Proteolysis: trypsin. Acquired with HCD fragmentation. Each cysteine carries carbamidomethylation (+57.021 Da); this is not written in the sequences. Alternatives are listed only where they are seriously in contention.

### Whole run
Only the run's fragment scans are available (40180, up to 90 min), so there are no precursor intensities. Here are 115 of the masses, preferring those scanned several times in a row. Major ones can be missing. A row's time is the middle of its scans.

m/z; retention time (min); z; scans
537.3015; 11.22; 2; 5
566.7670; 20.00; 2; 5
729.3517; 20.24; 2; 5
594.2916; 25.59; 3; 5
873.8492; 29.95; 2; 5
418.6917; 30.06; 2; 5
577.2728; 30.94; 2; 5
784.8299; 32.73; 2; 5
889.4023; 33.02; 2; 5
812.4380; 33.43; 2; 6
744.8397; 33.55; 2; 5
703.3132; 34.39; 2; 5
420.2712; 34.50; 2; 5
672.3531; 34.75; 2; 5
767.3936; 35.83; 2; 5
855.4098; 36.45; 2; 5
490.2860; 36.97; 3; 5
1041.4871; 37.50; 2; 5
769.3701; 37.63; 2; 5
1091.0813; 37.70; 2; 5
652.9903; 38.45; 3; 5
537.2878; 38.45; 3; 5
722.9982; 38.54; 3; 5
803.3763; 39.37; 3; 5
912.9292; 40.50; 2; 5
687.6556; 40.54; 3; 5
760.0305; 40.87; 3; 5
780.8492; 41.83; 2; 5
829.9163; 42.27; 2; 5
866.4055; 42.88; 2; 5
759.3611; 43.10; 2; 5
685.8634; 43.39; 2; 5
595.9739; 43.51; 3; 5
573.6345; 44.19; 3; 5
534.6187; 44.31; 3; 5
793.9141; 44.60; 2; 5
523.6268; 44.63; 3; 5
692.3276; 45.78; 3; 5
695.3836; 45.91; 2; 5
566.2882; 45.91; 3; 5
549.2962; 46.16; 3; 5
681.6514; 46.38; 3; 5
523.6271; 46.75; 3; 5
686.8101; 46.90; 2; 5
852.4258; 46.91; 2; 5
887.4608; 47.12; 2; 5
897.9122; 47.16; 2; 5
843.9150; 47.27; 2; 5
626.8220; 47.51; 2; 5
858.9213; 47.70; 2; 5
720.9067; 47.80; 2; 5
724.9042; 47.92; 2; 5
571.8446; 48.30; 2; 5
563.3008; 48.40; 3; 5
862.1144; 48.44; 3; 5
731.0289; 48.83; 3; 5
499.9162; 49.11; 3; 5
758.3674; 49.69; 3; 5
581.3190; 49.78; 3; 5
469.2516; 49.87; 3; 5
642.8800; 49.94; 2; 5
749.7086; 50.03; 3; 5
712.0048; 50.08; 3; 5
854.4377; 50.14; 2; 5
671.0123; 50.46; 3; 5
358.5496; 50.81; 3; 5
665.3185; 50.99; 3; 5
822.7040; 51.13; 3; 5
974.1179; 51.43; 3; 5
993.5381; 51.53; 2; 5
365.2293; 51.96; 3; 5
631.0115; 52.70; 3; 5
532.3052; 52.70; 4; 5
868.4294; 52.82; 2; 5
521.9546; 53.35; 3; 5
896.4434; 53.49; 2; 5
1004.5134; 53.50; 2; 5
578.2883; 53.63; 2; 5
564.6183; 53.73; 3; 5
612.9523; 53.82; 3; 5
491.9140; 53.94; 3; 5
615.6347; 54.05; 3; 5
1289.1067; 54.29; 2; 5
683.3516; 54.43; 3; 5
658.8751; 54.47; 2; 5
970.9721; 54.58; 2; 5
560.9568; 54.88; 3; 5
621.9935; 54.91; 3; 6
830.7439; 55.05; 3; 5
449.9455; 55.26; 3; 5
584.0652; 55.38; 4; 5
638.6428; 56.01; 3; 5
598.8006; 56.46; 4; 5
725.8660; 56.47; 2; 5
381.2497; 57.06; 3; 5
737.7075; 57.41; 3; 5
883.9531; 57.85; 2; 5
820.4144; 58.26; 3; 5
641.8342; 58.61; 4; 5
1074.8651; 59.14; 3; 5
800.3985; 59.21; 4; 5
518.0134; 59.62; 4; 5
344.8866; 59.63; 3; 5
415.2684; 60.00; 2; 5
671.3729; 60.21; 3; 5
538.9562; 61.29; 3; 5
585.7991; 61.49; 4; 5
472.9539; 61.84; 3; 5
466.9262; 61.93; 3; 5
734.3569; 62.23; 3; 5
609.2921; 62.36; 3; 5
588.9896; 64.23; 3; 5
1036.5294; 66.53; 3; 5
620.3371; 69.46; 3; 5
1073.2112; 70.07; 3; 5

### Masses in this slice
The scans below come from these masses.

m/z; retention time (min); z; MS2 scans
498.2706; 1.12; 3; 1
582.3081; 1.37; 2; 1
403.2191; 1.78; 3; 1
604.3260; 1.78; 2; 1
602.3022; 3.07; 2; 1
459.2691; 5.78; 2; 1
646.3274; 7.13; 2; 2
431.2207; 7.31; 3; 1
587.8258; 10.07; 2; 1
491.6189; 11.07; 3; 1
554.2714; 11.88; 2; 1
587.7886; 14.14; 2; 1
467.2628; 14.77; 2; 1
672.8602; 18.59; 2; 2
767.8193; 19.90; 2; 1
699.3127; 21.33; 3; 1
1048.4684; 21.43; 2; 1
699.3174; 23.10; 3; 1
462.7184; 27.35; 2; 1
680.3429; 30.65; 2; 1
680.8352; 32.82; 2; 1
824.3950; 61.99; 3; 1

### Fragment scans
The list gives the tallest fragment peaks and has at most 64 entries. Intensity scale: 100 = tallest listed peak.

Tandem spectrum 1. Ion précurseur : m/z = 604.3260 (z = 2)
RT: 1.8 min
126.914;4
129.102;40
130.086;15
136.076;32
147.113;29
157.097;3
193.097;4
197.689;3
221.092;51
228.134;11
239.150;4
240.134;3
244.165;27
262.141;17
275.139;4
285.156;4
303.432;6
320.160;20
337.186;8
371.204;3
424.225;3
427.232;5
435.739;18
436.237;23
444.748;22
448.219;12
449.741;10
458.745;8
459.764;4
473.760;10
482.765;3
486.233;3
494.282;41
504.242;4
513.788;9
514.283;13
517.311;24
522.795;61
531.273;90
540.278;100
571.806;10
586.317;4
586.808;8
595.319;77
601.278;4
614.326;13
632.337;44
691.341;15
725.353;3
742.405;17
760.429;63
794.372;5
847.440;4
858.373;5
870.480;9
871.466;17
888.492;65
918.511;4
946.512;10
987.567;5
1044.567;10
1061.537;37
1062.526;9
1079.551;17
What each peak is: 147.113 = y(1)+ +K | 262.141 = y(2)+ +D | 517.311 = y(4)+ +RV | 632.337 = y(5)+ +D | 760.429 = y(6)+ +K | 888.492 = y(7)+ +Q | 444.748 = y(7)++ | 987.567 = y(8)+ +V | 494.282 = y(8)++ | 522.795 = y(9)++ +G | 221.092 = b(2)+ +YG | 320.160 = b(3)+ +V | 448.219 = b(4)+ +Q | 691.341 = b(6)+ +KD | 847.440 = b(7)+ +R | 424.225 = b(7)++ | 946.512 = b(8)+ +V | 473.760 = b(8)++ | 1061.537 = b(9)+ +D | 531.273 = b(9)++ | 129.102 = y(1)-H2O+ | 130.086 = y(1)-NH3+ | 614.326 = y(5)-H2O+ | 870.480 = y(7)-H2O+ | 871.466 = y(7)-NH3+ | 435.739 = y(7)-H2O++ | 436.237 = y(7)-NH3++ | 513.788 = y(9)-H2O++ | 514.283 = y(9)-NH3++ | 193.097 = a(2)+ | 918.511 = a(8)+ | 595.319 = precursor-H2O++ | 157.097 = internal GV | 228.134 = internal VQ | 285.156 = internal GVQ | 371.204 = internal DRV | 486.233 = internal DRVD | 136.076 = imm Y
Best candidate: YGVQKDRVDK
Confidence: confident
Competing matches: n/a

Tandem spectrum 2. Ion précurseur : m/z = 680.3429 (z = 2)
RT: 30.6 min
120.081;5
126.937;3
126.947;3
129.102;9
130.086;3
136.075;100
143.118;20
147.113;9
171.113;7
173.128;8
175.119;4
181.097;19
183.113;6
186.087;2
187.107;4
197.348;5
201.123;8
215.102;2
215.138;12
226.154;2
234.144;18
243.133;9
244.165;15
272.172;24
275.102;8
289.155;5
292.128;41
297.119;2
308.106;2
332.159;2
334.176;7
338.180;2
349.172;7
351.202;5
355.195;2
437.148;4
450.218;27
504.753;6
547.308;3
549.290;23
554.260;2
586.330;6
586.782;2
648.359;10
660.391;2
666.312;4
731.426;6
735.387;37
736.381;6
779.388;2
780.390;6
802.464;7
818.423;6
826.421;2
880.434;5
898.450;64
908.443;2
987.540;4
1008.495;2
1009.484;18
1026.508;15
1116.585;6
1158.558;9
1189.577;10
What each peak is: 147.113 = y(1)+ +K | 234.144 = y(2)+ +S | 349.172 = y(3)+ +D | 450.218 = y(4)+ +T | 549.290 = y(5)+ +V | 648.359 = y(6)+ +V | 735.387 = y(7)+ +S | 898.450 = y(8)+ +Y | 1026.508 = y(9)+ +Q | 1189.577 = y(10)+ +Y | 171.113 = b(2)+ +GL | 334.176 = b(3)+ +Y | 129.102 = y(1)-H2O+ | 130.086 = y(1)-NH3+ | 880.434 = y(8)-H2O+ | 1008.495 = y(9)-H2O+ | 1009.484 = y(9)-NH3+ | 504.753 = y(9)-H2O++ | 586.782 = y(10)-NH3++ | 143.118 = a(2)+ | 173.128 = internal VT-CO | 183.113 = internal VT-H2O | 187.107 = internal SV | 201.123 = internal VT | 292.128 = internal YQ | 136.075 = imm Y
Best candidate: GLYQYSVVTDSK
Confidence: confident
Competing matches: n/a

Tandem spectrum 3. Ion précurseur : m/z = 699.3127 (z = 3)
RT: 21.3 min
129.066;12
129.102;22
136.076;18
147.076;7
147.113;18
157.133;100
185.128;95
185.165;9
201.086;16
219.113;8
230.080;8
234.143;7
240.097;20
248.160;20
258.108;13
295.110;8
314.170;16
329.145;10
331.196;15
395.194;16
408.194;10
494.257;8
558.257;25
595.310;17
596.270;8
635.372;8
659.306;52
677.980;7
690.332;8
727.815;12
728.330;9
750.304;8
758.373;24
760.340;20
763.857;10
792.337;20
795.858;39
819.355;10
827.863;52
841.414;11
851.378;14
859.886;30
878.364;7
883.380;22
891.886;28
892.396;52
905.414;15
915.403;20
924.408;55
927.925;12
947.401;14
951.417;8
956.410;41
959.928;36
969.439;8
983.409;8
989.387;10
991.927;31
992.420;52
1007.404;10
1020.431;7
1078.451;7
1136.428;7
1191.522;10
What each peak is: 147.113 = y(1)+ +K | 248.160 = y(2)+ +T | 395.194 = y(3)+ +M[Oxidation] | 558.257 = y(4)+ +Y | 659.306 = y(5)+ +T | 758.373 = y(6)+ +V | 905.414 = y(7)+ +M[Oxidation] | 1020.431 = y(8)+ +D | 727.815 = y(11)++ +RYD | 792.337 = y(12)++ +E | 827.863 = y(13)++ +A | 891.886 = y(14)++ +Q | 956.410 = y(15)++ +E | 991.927 = y(16)++ +A | 185.128 = b(2)+ +LA | 314.170 = b(3)+ +E | 1191.522 = b(10)+ | 596.270 = b(10)++ | 851.378 = b(14)++ | 129.102 = y(1)-H2O+ | 331.196 = y(3)-CH4SO+ | 494.257 = y(4)-CH4SO+ | 595.310 = y(5)-CH4SO+ | 841.414 = y(7)-CH4SO+ | 760.340 = y(12)-CH4SO++ | 795.858 = y(13)-CH4SO++ | 819.355 = y(13)-NH3++ | 859.886 = y(14)-CH4SO++ | 883.380 = y(14)-NH3++ | 924.408 = y(15)-CH4SO++ | 947.401 = y(15)-H2O++ | 959.928 = y(16)-CH4SO++ | 983.409 = y(16)-NH3++ | 157.133 = a(2)+ | 677.980 = precursor-CH4SO+++ | 201.086 = internal AE | 240.097 = internal EQ-H2O | 258.108 = internal EQ | 329.145 = internal AEQ | 136.076 = imm Y | 892.396 = y(14)++ isotope | 992.420 = y(16)++ isotope
Best candidate: LAEQAERYDDM[Oxidation]VTYM[Oxidation]TK
Confidence: confident
Competing matches: n/a

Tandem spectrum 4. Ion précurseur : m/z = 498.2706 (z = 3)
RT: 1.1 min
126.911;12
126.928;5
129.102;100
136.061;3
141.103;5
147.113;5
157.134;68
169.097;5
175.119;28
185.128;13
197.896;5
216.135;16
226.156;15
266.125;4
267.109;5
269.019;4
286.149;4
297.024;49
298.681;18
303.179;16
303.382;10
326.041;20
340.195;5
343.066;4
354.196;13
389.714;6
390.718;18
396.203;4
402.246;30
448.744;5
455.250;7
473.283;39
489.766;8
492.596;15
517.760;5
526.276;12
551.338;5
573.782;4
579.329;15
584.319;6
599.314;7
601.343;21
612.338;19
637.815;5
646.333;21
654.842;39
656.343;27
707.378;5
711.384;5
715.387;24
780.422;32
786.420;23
What each peak is: 175.119 = y(1)+ +R | 303.179 = y(2)+ +Q | 402.246 = y(3)+ +V | 473.283 = y(4)+ +A | 601.343 = y(5)+ +Q | 715.387 = y(6)+ +N | 786.420 = y(7)+ +A | 526.276 = y(9)++ +HQ | 654.842 = y(11)++ +KE | 711.384 = y(12)++ +L | 185.128 = b(2)+ +AL | 579.329 = b(5)+ +KEH | 707.378 = b(6)+ +Q | 354.196 = b(6)++ | 389.714 = b(7)++ +A | 286.149 = y(2)-NH3+ | 584.319 = y(5)-NH3+ | 517.760 = y(9)-NH3++ | 646.333 = y(11)-NH3++ | 157.134 = a(2)+ | 492.596 = precursor-NH3+++ | 266.125 = internal HQ | 267.109 = internal EH
Best candidate: ALKEHQANQAVQR
Confidence: confident
Competing matches: n/a

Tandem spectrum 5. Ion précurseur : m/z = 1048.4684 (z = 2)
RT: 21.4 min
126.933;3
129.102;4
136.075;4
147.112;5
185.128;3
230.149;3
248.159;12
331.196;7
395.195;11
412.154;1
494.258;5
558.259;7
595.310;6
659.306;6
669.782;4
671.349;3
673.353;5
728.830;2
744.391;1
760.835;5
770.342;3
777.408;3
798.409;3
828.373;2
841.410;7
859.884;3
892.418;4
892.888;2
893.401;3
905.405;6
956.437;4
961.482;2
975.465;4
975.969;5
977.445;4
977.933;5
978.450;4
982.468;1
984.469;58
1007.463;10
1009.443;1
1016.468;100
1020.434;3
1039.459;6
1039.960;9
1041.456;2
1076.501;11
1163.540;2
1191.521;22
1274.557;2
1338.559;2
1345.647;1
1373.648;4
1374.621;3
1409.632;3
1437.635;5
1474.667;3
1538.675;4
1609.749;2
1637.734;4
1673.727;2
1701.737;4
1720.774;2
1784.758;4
The same neutral mass as scan 3, at another charge and at about the same time. Recurring here: that scan's b(10)+, y(1)+, y(2)+, y(3)+, y(4)+, y(5)+, y(7)+ and y(8)+.
What each peak is: 147.112 = y(1)+ +K | 248.159 = y(2)+ +T | 395.195 = y(3)+ +M[Oxidation] | 558.259 = y(4)+ +Y | 659.306 = y(5)+ +T | 905.405 = y(7)+ +M[Oxidation]V | 1020.434 = y(8)+ +D | 185.128 = b(2)+ +LA | 798.409 = b(7)+ | 961.482 = b(8)+ +Y | 1076.501 = b(9)+ +D | 1191.521 = b(10)+ +D | 1338.559 = b(11)+ +M[Oxidation] | 669.782 = b(11)++ | 1437.635 = b(12)+ +V | 1538.675 = b(13)+ +T | 1701.737 = b(14)+ +Y | 129.102 = y(1)-H2O+ | 230.149 = y(2)-H2O+ | 331.196 = y(3)-CH4SO+ | 494.258 = y(4)-CH4SO+ | 595.310 = y(5)-CH4SO+ | 841.410 = y(7)-CH4SO+ | 956.437 = y(8)-CH4SO+ | 1274.557 = b(11)-CH4SO+ | 760.835 = b(13)-H2O++ | 1637.734 = b(14)-CH4SO+ | 1409.632 = a(12)+ | 1016.468 = precursor-CH4SO++ | 1039.459 = precursor-H2O++ | 1039.960 = precursor-NH3++ | 412.154 = internal TYM[Oxidation] | 136.075 = imm Y
Best candidate: LAEQAERYDDM[Oxidation]VTYM[Oxidation]TK
Confidence: confident
Competing matches: n/a

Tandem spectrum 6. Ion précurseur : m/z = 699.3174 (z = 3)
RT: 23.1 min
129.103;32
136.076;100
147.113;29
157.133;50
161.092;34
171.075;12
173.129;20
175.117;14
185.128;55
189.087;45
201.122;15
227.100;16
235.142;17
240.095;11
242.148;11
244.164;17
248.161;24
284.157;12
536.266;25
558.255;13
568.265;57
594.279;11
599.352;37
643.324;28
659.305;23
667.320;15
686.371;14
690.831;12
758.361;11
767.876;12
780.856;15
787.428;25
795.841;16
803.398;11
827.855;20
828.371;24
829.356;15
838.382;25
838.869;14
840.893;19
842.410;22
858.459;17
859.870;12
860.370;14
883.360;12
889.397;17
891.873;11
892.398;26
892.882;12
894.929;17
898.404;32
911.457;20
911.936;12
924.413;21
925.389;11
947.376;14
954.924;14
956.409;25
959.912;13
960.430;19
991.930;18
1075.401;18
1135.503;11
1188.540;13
The same neutral mass as scan 5, at another charge, but 2 min later. Shared peaks include that scan's b(2)+, y(1)+, y(2)+, y(4)+ and y(5)+.
What each peak is: 147.113 = y(1)+ +K | 248.161 = y(2)+ +T | 558.255 = y(4)+ +YM[Oxidation] | 659.305 = y(5)+ +T | 758.361 = y(6)+ +V | 827.855 = y(13)++ | 891.873 = y(14)++ +Q | 956.409 = y(15)++ +E | 991.930 = y(16)++ +A | 185.128 = b(2)+ +LA | 129.103 = y(1)-H2O+ | 883.360 = y(14)-NH3++ | 924.413 = y(15)-CH4SO++ | 157.133 = a(2)+ | 136.076 = imm Y
Best candidate: LAEQAERYDDM[Oxidation]VTYM[Oxidation]TK
Confidence: confident
Competing matches: n/a

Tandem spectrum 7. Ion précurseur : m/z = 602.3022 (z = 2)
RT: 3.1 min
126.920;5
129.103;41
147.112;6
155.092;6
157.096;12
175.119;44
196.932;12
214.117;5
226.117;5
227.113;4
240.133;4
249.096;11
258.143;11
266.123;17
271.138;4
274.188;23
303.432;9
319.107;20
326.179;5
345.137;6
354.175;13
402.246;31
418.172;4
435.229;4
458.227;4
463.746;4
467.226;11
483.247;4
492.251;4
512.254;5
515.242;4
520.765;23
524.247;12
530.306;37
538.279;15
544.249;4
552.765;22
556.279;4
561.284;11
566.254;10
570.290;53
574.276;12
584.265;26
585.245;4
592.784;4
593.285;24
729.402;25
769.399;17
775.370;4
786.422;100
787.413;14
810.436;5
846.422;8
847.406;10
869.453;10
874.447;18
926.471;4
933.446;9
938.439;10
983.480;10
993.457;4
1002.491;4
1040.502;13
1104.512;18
What each peak is: 175.119 = y(1)+ +R | 274.188 = y(2)+ +V | 402.246 = y(3)+ +Q | 530.306 = y(4)+ +Q | 729.402 = y(6)+ +QA | 786.422 = y(7)+ +G | 933.446 = y(8)+ +M[Oxidation] | 467.226 = y(8)++ | 524.247 = y(10)++ +GG | 1104.512 = y(11)+ +G | 552.765 = y(11)++ | 157.096 = b(2)+ +VG | 214.117 = b(3)+ +G | 271.138 = b(4)+ +G | 418.172 = b(5)+ +M[Oxidation] | 769.399 = y(7)-NH3+ | 869.453 = y(8)-CH4SO+ | 435.229 = y(8)-CH4SO++ | 926.471 = y(9)-CH4SO+ | 492.251 = y(10)-CH4SO++ | 520.765 = y(11)-CH4SO++ | 544.249 = y(11)-NH3++ | 354.175 = b(5)-CH4SO+ | 585.245 = b(7)-H2O+ | 129.103 = a(2)+ | 593.285 = precursor-H2O++ | 319.107 = internal GGGM[Oxidation]
Best candidate: VGGGM[Oxidation]GQAQQVR
Confidence: fairly confident
Competing matches: n/a

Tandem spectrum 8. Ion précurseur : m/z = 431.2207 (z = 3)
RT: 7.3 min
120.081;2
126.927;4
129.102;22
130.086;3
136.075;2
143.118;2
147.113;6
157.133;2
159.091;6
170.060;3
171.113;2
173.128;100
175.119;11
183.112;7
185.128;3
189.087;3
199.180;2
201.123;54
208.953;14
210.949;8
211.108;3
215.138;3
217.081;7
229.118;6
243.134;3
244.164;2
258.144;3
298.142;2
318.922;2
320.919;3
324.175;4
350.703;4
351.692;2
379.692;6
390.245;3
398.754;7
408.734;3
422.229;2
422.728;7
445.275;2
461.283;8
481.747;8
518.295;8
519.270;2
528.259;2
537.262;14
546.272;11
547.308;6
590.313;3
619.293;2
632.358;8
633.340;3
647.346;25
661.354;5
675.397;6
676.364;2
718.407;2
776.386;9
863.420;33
What each peak is: 175.119 = y(1)+ +R | 390.245 = y(3)+ +SK | 461.283 = y(4)+ +A | 647.346 = y(6)+ +GE | 324.175 = y(6)++ | 776.386 = y(7)+ +E | 863.420 = y(8)+ +S | 481.747 = y(9)++ +V | 546.272 = y(10)++ +E | 201.123 = b(2)+ +SL | 379.692 = y(7)-H2O++ | 537.262 = y(10)-H2O++ | 183.112 = b(2)-H2O+ | 173.128 = a(2)+ | 189.087 = internal SE-CO | 211.108 = internal EV-H2O | 215.138 = internal LE-CO | 217.081 = internal SE | 229.118 = internal EV | 243.134 = internal LE
Best candidate: SLEVSEGEASKR
Confidence: confident
Competing matches: n/a

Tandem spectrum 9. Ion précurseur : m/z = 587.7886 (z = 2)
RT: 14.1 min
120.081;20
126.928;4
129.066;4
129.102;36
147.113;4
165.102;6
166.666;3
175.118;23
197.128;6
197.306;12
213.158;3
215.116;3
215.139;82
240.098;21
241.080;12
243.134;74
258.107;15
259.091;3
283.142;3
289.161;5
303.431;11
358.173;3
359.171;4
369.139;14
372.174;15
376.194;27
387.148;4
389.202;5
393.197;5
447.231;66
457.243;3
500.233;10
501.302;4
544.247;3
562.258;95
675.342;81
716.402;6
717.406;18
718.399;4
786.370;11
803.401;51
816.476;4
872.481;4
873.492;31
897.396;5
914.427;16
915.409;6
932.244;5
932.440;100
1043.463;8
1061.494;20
What each peak is: 175.118 = y(1)+ +R | 289.161 = y(2)+ +N | 376.194 = y(3)+ +S | 447.231 = y(4)+ +A | 562.258 = y(5)+ +D | 675.342 = y(6)+ +L | 803.401 = y(7)+ +Q | 932.440 = y(8)+ +E | 1061.494 = y(9)+ +E | 243.134 = b(2)+ +LE | 372.174 = b(3)+ +E | 500.233 = b(4)+ +Q | 359.171 = y(3)-NH3+ | 544.247 = y(5)-H2O+ | 786.370 = y(7)-NH3+ | 393.197 = y(7)-H2O++ | 914.427 = y(8)-H2O+ | 915.409 = y(8)-NH3+ | 1043.463 = y(9)-H2O+ | 215.139 = a(2)+ | 240.098 = internal EQ-H2O | 241.080 = internal EE-H2O | 258.107 = internal EQ | 259.091 = internal EE | 369.139 = internal EEQ-H2O | 387.148 = internal EEQ
Best candidate: LEEQLDASNR
Confidence: confident
Competing matches: n/a

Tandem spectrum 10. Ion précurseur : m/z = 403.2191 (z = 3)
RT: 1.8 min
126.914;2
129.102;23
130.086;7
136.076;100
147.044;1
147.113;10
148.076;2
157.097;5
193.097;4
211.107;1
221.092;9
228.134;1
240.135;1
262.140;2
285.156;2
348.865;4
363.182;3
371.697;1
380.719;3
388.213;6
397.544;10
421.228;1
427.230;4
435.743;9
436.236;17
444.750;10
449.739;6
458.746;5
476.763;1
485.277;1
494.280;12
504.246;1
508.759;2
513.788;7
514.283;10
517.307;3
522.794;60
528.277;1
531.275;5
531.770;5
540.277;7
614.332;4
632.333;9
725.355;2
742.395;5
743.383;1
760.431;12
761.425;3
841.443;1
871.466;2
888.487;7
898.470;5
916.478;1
The same neutral mass as scan 1, in a different charge state and at about the same time. Shared peaks include that scan's y(2)+, y(4)+, y(5)+, y(6)+, y(7)+, y(7)++, y(8)++ and y(9)++.
What each peak is: 147.113 = y(1)+ +K | 262.140 = y(2)+ +D | 517.307 = y(4)+ +RV | 632.333 = y(5)+ +D | 760.431 = y(6)+ +K | 380.719 = y(6)++ | 888.487 = y(7)+ +Q | 444.750 = y(7)++ | 494.280 = y(8)++ +V | 522.794 = y(9)++ +G | 348.865 = y(9)+++ | 221.092 = b(2)+ +YG | 531.275 = b(9)++ | 129.102 = y(1)-H2O+ | 130.086 = y(1)-NH3+ | 614.332 = y(5)-H2O+ | 871.466 = y(7)-NH3+ | 435.743 = y(7)-H2O++ | 436.236 = y(7)-NH3++ | 485.277 = y(8)-H2O++ | 513.788 = y(9)-H2O++ | 514.283 = y(9)-NH3++ | 193.097 = a(2)+ | 397.544 = precursor-NH3+++ | 157.097 = internal GV | 228.134 = internal VQ | 285.156 = internal GVQ | 136.076 = imm Y
Best candidate: YGVQKDRVDK
Confidence: confident
Competing matches: n/a

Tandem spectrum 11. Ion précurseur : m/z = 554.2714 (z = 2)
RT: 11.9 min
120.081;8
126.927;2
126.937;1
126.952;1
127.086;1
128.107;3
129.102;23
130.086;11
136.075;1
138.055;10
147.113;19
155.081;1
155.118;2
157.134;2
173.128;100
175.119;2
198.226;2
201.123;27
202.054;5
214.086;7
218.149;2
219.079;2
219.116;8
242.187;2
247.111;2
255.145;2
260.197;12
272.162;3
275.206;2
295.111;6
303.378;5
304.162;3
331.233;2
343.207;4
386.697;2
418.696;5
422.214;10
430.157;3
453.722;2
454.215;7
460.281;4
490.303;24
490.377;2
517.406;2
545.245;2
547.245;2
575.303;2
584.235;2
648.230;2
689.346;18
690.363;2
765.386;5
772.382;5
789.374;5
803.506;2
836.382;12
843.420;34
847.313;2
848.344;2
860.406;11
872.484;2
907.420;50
What each peak is: 147.113 = y(1)+ +K | 260.197 = y(2)+ +I | 331.233 = y(3)+ +A | 460.281 = y(4)+ +E | 575.303 = y(5)+ +D | 689.346 = y(6)+ +N | 836.382 = y(7)+ +M[Oxidation] | 418.696 = y(7)++ | 907.420 = y(8)+ +A | 454.215 = y(8)++ | 201.123 = b(2)+ +SI | 272.162 = b(3)+ +A | 848.344 = b(8)+ | 129.102 = y(1)-H2O+ | 130.086 = y(1)-NH3+ | 242.187 = y(2)-H2O+ | 772.382 = y(7)-CH4SO+ | 386.697 = y(7)-CH4SO++ | 843.420 = y(8)-CH4SO+ | 422.214 = y(8)-CH4SO++ | 173.128 = a(2)+ | 219.079 = internal AM[Oxidation] | 430.157 = internal NDEA
Best candidate: SIAM[Oxidation]NDEAIK
Confidence: confident
Competing matches: n/a

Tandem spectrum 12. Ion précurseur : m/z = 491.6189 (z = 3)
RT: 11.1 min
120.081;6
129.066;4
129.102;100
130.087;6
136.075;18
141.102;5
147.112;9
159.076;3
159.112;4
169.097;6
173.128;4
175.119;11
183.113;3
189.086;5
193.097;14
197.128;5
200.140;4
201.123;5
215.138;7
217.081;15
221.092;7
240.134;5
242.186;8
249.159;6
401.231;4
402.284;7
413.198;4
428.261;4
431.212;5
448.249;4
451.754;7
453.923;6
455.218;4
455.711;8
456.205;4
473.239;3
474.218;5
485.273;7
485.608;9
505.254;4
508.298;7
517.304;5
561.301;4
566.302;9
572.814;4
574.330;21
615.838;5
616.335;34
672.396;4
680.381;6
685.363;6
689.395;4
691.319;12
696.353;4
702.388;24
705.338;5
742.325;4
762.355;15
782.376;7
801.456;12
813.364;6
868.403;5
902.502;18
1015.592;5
What each peak is: 175.119 = y(1)+ +R | 402.284 = y(3)+ +KV | 517.304 = y(4)+ +D | 574.330 = y(5)+ +G | 702.388 = y(6)+ +Q | 801.456 = y(7)+ +V | 401.231 = y(7)++ | 902.502 = y(8)+ +T | 451.754 = y(8)++ | 1015.592 = y(9)+ +I | 508.298 = y(9)++ | 572.814 = y(10)++ +E | 616.335 = y(11)++ +S | 680.381 = y(12)++ +K | 453.923 = y(12)+++ | 242.186 = b(2)+ +LK | 672.396 = b(6)+ | 685.363 = y(6)-NH3+ | 431.212 = internal SEIT
Best candidate: LKSEITVQGDKVR
Confidence: confident
Competing matches: n/a

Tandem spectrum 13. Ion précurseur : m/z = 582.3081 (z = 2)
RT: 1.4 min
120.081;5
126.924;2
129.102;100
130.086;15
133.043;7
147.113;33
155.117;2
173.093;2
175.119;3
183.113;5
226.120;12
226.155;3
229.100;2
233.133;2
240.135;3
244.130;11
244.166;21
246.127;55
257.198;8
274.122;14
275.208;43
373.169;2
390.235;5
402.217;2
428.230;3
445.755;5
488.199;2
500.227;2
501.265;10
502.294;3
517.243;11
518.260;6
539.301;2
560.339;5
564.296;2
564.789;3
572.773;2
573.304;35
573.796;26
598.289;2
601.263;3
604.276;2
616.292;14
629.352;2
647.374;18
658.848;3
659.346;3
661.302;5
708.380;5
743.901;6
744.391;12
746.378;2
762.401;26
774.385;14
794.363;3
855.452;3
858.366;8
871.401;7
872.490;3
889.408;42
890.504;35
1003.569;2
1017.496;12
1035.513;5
What each peak is: 147.113 = y(1)+ +K | 275.208 = y(2)+ +K | 390.235 = y(3)+ +D | 560.339 = y(5)+ +GI | 647.374 = y(6)+ +S | 762.401 = y(7)+ +D | 890.504 = y(8)+ +K | 445.755 = y(8)++ | 1003.569 = y(9)+ +L | 502.294 = y(9)++ | 274.122 = b(2)+ +CL | 402.217 = b(3)+ +K | 517.243 = b(4)+ +D | 604.276 = b(5)+ +S | 661.302 = b(6)+ +G | 774.385 = b(7)+ +I | 889.408 = b(8)+ +D | 1017.496 = b(9)+ +K | 129.102 = y(1)-H2O+ | 130.086 = y(1)-NH3+ | 257.198 = y(2)-H2O+ | 744.391 = y(7)-H2O+ | 872.490 = y(8)-H2O+ | 871.401 = b(8)-H2O+ | 133.043 = a(1)+ | 246.127 = a(2)+ | 573.304 = precursor-H2O++ | 573.796 = precursor-NH3++ | 244.130 = internal KD
Best candidate: CLKDSGIDKK
Confidence: confident
Competing matches: n/a

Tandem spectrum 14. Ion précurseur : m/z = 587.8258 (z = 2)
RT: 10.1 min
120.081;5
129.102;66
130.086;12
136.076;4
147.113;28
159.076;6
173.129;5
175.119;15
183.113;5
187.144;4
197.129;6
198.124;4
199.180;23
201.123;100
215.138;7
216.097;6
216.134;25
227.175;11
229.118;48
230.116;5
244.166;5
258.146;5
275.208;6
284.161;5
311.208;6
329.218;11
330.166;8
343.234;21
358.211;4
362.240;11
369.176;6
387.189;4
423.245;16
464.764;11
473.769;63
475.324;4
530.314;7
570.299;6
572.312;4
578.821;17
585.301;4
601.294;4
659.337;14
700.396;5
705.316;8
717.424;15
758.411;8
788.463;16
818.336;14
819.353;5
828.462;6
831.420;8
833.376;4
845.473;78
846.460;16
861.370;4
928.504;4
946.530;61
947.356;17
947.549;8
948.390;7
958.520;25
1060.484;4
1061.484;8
What each peak is: 147.113 = y(1)+ +K | 275.208 = y(2)+ +K | 362.240 = y(3)+ +S | 475.324 = y(4)+ +L | 717.424 = y(6)+ +QN | 788.463 = y(7)+ +A | 423.245 = y(8)++ +G | 946.530 = y(9)+ +T | 473.769 = y(9)++ | 530.314 = y(10)++ +L | 229.118 = b(2)+ +DL | 330.166 = b(3)+ +T | 387.189 = b(4)+ +G | 129.102 = y(1)-H2O+ | 130.086 = y(1)-NH3+ | 700.396 = y(6)-NH3+ | 828.462 = y(8)-NH3+ | 464.764 = y(9)-H2O++ | 369.176 = b(4)-H2O+ | 201.123 = a(2)+ | 578.821 = precursor-H2O++ | 159.076 = internal TG | 187.144 = internal LT-CO | 197.129 = internal LT-H2O | 198.124 = internal SK-H2O | 215.138 = internal LT | 216.134 = internal SK | 230.116 = internal TGA | 311.208 = internal LSK-H2O | 329.218 = internal LSK
Best candidate: DLTGAQNLSKK
Confidence: confident
Competing matches: n/a

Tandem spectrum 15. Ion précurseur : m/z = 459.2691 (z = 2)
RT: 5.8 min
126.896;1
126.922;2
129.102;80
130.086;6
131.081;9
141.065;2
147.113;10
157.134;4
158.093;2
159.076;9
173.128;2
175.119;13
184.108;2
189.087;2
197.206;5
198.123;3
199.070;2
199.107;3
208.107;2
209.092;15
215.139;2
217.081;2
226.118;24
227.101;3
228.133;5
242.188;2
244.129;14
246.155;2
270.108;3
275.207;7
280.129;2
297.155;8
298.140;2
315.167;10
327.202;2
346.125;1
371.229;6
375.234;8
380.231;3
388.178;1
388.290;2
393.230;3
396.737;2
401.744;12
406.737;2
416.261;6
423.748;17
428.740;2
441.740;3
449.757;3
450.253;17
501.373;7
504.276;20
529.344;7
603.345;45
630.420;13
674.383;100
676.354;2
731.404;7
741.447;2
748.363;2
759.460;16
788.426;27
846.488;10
What each peak is: 147.113 = y(1)+ +K | 275.207 = y(2)+ +K | 388.290 = y(3)+ +L | 501.373 = y(4)+ +L | 630.420 = y(5)+ +E | 759.460 = y(6)+ +E | 380.231 = y(6)++ | 846.488 = y(7)+ +S | 423.748 = y(7)++ | 159.076 = b(2)+ +AS | 129.102 = y(1)-H2O+ | 130.086 = y(1)-NH3+ | 741.447 = y(6)-H2O+ | 371.229 = y(6)-H2O++ | 141.065 = b(2)-H2O+ | 270.108 = b(3)-H2O+ | 131.081 = a(2)+
Best candidate: ASEELLKK
Confidence: confident
Competing matches: n/a

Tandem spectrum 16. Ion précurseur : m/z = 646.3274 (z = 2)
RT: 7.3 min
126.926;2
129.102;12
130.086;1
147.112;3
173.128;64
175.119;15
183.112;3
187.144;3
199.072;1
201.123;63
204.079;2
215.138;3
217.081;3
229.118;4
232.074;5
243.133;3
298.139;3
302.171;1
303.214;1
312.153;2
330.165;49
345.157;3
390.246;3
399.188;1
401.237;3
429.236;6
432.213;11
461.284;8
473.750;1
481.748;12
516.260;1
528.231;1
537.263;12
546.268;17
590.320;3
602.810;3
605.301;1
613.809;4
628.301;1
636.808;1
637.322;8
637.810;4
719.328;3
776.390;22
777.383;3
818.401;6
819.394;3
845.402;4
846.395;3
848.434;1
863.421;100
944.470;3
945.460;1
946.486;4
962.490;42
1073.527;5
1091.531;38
The same neutral mass as scan 8, at another charge and at about the same time. The peaks in common include scan 8's b(2)+, y(1)+, y(3)+, y(4)+, y(7)+, y(8)+, y(9)++ and y(10)++.
What each peak is: 175.119 = y(1)+ +R | 303.214 = y(2)+ +K | 390.246 = y(3)+ +S | 461.284 = y(4)+ +A | 590.320 = y(5)+ +E | 776.390 = y(7)+ +EG | 863.421 = y(8)+ +S | 432.213 = y(8)++ | 962.490 = y(9)+ +V | 481.748 = y(9)++ | 1091.531 = y(10)+ +E | 546.268 = y(10)++ | 602.810 = y(11)++ +L | 201.123 = b(2)+ +SL | 330.165 = b(3)+ +E | 429.236 = b(4)+ +V | 846.395 = y(8)-NH3+ | 944.470 = y(9)-H2O+ | 945.460 = y(9)-NH3+ | 1073.527 = y(10)-H2O+ | 537.263 = y(10)-H2O++ | 183.112 = b(2)-H2O+ | 312.153 = b(3)-H2O+ | 173.128 = a(2)+ | 302.171 = a(3)+ | 401.237 = a(4)+ | 637.322 = precursor-H2O++ | 637.810 = precursor-NH3++ | 199.072 = internal SE-H2O | 215.138 = internal LE-CO | 217.081 = internal SE | 229.118 = internal EV | 243.133 = internal LE
Best candidate: SLEVSEGEASKR
Confidence: confident
Competing matches: n/a

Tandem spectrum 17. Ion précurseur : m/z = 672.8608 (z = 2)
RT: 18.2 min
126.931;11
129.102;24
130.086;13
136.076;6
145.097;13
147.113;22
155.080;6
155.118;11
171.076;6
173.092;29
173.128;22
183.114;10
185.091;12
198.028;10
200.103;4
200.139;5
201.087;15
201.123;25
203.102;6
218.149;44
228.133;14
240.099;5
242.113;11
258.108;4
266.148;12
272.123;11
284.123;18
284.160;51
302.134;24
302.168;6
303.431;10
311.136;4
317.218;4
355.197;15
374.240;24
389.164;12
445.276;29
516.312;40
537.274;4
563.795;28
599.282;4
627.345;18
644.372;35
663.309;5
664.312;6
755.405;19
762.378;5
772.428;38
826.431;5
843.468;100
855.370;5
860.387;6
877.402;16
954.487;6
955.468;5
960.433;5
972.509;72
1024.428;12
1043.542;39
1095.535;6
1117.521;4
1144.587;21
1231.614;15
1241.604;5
What each peak is: 147.113 = y(1)+ +K | 218.149 = y(2)+ +A | 317.218 = y(3)+ +V | 374.240 = y(4)+ +G | 445.276 = y(5)+ +A | 516.312 = y(6)+ +A | 644.372 = y(7)+ +Q | 772.428 = y(8)+ +Q | 843.468 = y(9)+ +A | 972.509 = y(10)+ +E | 1043.542 = y(11)+ +A | 1144.587 = y(12)+ +T | 1231.614 = y(13)+ +S | 201.123 = b(2)+ +LS | 302.168 = b(3)+ +T | 129.102 = y(1)-H2O+ | 130.086 = y(1)-NH3+ | 200.139 = y(2)-H2O+ | 627.345 = y(7)-NH3+ | 755.405 = y(8)-NH3+ | 826.431 = y(9)-NH3+ | 954.487 = y(10)-H2O+ | 955.468 = y(10)-NH3+ | 563.795 = y(12)-H2O++ | 183.114 = b(2)-H2O+ | 284.160 = b(3)-H2O+ | 355.197 = b(4)-H2O+ | 173.128 = a(2)+ | 145.097 = internal TA-CO | 155.080 = internal TA-H2O | 173.092 = internal TA | 200.103 = internal AQ | 201.087 = internal AE | 228.133 = internal AGV | 272.123 = internal AEA | 284.123 = internal TAE-H2O | 302.134 = internal TAE | 389.164 = internal STAE
Best candidate: LSTAEAQQAAGVAK
Confidence: confident
Competing matches: n/a

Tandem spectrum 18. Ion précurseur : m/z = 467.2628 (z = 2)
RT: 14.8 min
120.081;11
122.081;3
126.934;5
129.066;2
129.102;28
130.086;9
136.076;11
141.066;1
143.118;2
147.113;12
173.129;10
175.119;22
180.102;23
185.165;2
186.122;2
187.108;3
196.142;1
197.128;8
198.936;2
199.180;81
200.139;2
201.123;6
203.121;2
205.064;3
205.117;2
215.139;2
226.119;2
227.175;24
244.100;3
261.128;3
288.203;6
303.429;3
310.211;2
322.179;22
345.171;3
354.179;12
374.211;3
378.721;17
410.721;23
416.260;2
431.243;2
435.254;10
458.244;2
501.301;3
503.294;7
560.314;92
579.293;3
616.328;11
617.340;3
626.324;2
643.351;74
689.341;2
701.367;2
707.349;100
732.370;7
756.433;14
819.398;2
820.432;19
What each peak is: 175.119 = y(1)+ +R | 288.203 = y(2)+ +I | 416.260 = y(3)+ +Q | 503.294 = y(4)+ +S | 560.314 = y(5)+ +G | 707.349 = y(6)+ +M[Oxidation] | 354.179 = y(6)++ | 820.432 = y(7)+ +L | 410.721 = y(7)++ | 227.175 = b(2)+ +IL | 374.211 = b(3)+ +M[Oxidation] | 643.351 = y(6)-CH4SO+ | 689.341 = y(6)-H2O+ | 322.179 = y(6)-CH4SO++ | 345.171 = y(6)-H2O++ | 756.433 = y(7)-CH4SO+ | 378.721 = y(7)-CH4SO++ | 310.211 = b(3)-CH4SO+ | 199.180 = a(2)+ | 205.064 = internal M[Oxidation]G | 261.128 = internal LM[Oxidation]
Best candidate: ILM[Oxidation]GSQIR
Confidence: confident
Competing matches: n/a

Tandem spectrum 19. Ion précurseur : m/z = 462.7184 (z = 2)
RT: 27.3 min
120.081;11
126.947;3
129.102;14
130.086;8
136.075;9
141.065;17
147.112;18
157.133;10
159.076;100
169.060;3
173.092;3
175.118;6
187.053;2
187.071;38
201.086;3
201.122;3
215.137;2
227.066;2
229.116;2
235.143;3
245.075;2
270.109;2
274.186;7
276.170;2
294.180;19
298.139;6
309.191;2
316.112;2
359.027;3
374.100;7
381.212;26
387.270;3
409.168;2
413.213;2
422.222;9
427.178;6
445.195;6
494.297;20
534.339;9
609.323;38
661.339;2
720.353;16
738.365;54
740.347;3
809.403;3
What each peak is: 147.112 = y(1)+ +K | 294.180 = y(2)+ +F | 381.212 = y(3)+ +S | 494.297 = y(4)+ +L | 609.323 = y(5)+ +D | 738.365 = y(6)+ +E | 809.403 = y(7)+ +A | 187.071 = b(2)+ +DA | 316.112 = b(3)+ +E | 129.102 = y(1)-H2O+ | 130.086 = y(1)-NH3+ | 276.170 = y(2)-H2O+ | 720.353 = y(6)-H2O+ | 169.060 = b(2)-H2O+ | 159.076 = a(2)+ | 173.092 = internal AE-CO | 201.086 = internal AE | 201.122 = internal LS | 227.066 = internal ED-H2O | 229.116 = internal DL | 245.075 = internal ED | 120.081 = imm F
Best candidate: DAEDLSFK
Confidence: confident
Competing matches: n/a

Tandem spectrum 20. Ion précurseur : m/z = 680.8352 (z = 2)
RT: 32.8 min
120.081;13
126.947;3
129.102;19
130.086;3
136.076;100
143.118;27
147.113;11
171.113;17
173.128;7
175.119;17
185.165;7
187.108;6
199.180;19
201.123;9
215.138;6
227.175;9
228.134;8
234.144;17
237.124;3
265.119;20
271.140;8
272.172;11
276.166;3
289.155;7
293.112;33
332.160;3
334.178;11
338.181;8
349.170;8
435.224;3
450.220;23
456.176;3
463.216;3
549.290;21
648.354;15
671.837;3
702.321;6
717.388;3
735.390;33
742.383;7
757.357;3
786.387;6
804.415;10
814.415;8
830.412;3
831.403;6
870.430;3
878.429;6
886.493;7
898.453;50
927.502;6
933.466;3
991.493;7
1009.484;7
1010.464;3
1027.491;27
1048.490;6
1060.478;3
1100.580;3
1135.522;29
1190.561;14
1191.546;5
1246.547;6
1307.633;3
Relative to scan 2, the neutral mass is about 0.98 Da heavier. Recurring here: that scan's y(1)+, y(2)+, y(3)+, y(4)+, y(5)+, y(6)+, y(7)+ and y(8)+. Shifted by that mass: that scan's y(9)+ to 1027.491, y(10)+ to 1190.561.
What each peak is: 147.113 = y(1)+ +K | 234.144 = y(2)+ +S | 349.170 = y(3)+ +D | 450.220 = y(4)+ +T | 549.290 = y(5)+ +V | 648.354 = y(6)+ +V | 735.390 = y(7)+ +S | 898.453 = y(8)+ +Y | 1027.491 = y(9)+ +Q[Deamidated] | 1190.561 = y(10)+ +Y | 171.113 = b(2)+ +GL | 334.178 = b(3)+ +Y | 463.216 = b(4)+ +Q[Deamidated] | 129.102 = y(1)-H2O+ | 130.086 = y(1)-NH3+ | 717.388 = y(7)-H2O+ | 1009.484 = y(9)-H2O+ | 1010.464 = y(9)-NH3+ | 143.118 = a(2)+ | 435.224 = a(4)+ | 671.837 = precursor-H2O++ | 173.128 = internal VT-CO | 187.108 = internal SV | 201.123 = internal VT | 265.119 = internal YQ[Deamidated]-CO | 293.112 = internal YQ[Deamidated] | 456.176 = internal YQ[Deamidated]Y | 136.076 = imm Y
Best candidate: GLYQ[Deamidated]YSVVTDSK
Confidence: confident
Competing matches: n/a

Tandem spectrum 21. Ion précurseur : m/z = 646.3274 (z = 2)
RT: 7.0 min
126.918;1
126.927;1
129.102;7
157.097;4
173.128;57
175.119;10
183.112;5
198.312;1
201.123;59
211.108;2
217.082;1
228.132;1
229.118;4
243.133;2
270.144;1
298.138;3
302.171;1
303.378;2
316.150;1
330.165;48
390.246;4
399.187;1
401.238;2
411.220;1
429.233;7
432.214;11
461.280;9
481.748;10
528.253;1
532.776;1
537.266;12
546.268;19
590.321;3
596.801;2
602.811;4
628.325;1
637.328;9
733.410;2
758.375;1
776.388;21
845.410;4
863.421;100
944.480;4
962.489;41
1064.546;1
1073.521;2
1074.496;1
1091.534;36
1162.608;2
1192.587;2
Same precursor as scan 16 and at about the same time. The peaks in common include that scan's y(7)+, y(8)+, y(8)++, y(9)+, y(9)++, y(10)+, y(10)++ and y(11)++.
What each peak is: 175.119 = y(1)+ +R | 390.246 = y(3)+ +SK | 461.280 = y(4)+ +A | 590.321 = y(5)+ +E | 776.388 = y(7)+ +EG | 863.421 = y(8)+ +S | 432.214 = y(8)++ | 962.489 = y(9)+ +V | 481.748 = y(9)++ | 1091.534 = y(10)+ +E | 546.268 = y(10)++ | 602.811 = y(11)++ +L | 201.123 = b(2)+ +SL | 330.165 = b(3)+ +E | 429.233 = b(4)+ +V | 758.375 = y(7)-H2O+ | 845.410 = y(8)-H2O+ | 944.480 = y(9)-H2O+ | 1073.521 = y(10)-H2O+ | 1074.496 = y(10)-NH3+ | 537.266 = y(10)-H2O++ | 183.112 = b(2)-H2O+ | 411.220 = b(4)-H2O+ | 173.128 = a(2)+ | 302.171 = a(3)+ | 401.238 = a(4)+ | 637.328 = precursor-H2O++ | 211.108 = internal EV-H2O | 217.082 = internal SE | 229.118 = internal EV | 243.133 = internal LE | 298.138 = internal EVS-H2O | 316.150 = internal EVS
Best candidate: SLEVSEGEASKR
Confidence: confident
Competing matches: n/a

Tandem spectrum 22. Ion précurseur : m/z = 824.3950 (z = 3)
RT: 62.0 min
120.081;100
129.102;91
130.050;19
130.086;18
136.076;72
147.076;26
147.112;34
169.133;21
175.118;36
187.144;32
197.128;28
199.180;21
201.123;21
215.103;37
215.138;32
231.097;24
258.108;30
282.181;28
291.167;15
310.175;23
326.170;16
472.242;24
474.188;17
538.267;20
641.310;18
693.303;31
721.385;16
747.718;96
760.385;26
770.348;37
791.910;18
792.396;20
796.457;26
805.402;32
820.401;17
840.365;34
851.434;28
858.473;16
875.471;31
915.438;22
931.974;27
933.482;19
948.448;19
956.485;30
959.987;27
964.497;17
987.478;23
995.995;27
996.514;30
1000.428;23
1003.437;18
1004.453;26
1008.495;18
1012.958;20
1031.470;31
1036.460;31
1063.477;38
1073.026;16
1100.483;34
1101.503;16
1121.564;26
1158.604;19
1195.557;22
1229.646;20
What each peak is: none
Best candidate: no confident match

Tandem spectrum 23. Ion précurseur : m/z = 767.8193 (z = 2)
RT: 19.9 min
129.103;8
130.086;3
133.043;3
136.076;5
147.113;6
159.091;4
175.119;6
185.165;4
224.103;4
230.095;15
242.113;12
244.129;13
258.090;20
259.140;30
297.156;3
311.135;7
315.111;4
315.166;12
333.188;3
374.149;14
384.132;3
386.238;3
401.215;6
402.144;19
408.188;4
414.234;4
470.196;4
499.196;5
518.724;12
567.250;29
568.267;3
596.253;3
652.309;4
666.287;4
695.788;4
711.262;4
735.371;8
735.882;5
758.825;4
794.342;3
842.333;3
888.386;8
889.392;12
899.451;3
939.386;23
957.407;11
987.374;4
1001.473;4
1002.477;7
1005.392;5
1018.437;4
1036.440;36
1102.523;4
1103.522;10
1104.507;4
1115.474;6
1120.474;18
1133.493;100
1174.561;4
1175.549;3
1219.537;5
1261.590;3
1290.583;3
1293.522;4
What each peak is: 147.113 = y(1)+ +K | 842.333 = y(7)+ | 939.386 = y(8)+ +P | 470.196 = y(8)++ | 1036.440 = y(9)+ +P | 518.724 = y(9)++ | 1133.493 = y(10)+ +P | 567.250 = y(10)++ | 1293.522 = y(11)+ +C | 695.788 = y(12)++ +P | 242.113 = b(3)+ +SGP | 402.144 = b(4)+ +C | 499.196 = b(5)+ +P | 596.253 = b(6)+ +P | 129.103 = y(1)-H2O+ | 130.086 = y(1)-NH3+ | 1018.437 = y(9)-H2O+ | 1115.474 = y(10)-H2O+ | 224.103 = b(3)-H2O+ | 384.132 = b(4)-H2O+ | 374.149 = a(4)+ | 230.095 = internal PC-CO | 258.090 = internal PC | 315.111 = internal GPC | 133.043 = imm C(cam)
Best candidate: SGPCPPPGSCDFEK
Confidence: confident
Competing matches: n/a
Probable co-eluting peptide: SGVAVYYQCTGSNK [z=2] - 244.129 = b(3)+ | 315.166 = b(4)+ | 414.234 = b(5)+ | 666.287 = y(6)+ | 794.342 = y(7)+ | 957.407 = y(8)+ | 1120.474 = y(9)+ | 1219.537 = y(10)+ | 1290.583 = y(11)+

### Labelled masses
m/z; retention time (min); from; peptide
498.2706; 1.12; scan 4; ALKEHQANQAVQR
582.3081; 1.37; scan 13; CLKDSGIDKK
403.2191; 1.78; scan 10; YGVQKDRVDK
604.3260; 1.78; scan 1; YGVQKDRVDK
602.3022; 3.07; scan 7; VGGGM[Oxidation]GQAQQVR
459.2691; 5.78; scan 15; ASEELLKK
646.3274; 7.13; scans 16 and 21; SLEVSEGEASKR
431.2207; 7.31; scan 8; SLEVSEGEASKR
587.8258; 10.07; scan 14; DLTGAQNLSKK
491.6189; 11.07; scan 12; LKSEITVQGDKVR
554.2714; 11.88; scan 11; SIAM[Oxidation]NDEAIK
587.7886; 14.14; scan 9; LEEQLDASNR
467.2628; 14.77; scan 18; ILM[Oxidation]GSQIR
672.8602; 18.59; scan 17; LSTAEAQQAAGVAK
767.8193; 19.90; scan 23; SGPCPPPGSCDFEK
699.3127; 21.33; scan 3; LAEQAERYDDM[Oxidation]VTYM[Oxidation]TK
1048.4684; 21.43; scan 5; LAEQAERYDDM[Oxidation]VTYM[Oxidation]TK
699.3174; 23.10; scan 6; LAEQAERYDDM[Oxidation]VTYM[Oxidation]TK
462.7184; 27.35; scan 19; DAEDLSFK
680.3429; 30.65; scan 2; GLYQYSVVTDSK
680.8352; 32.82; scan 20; GLYQ[Deamidated]YSVVTDSK
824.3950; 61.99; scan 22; unknown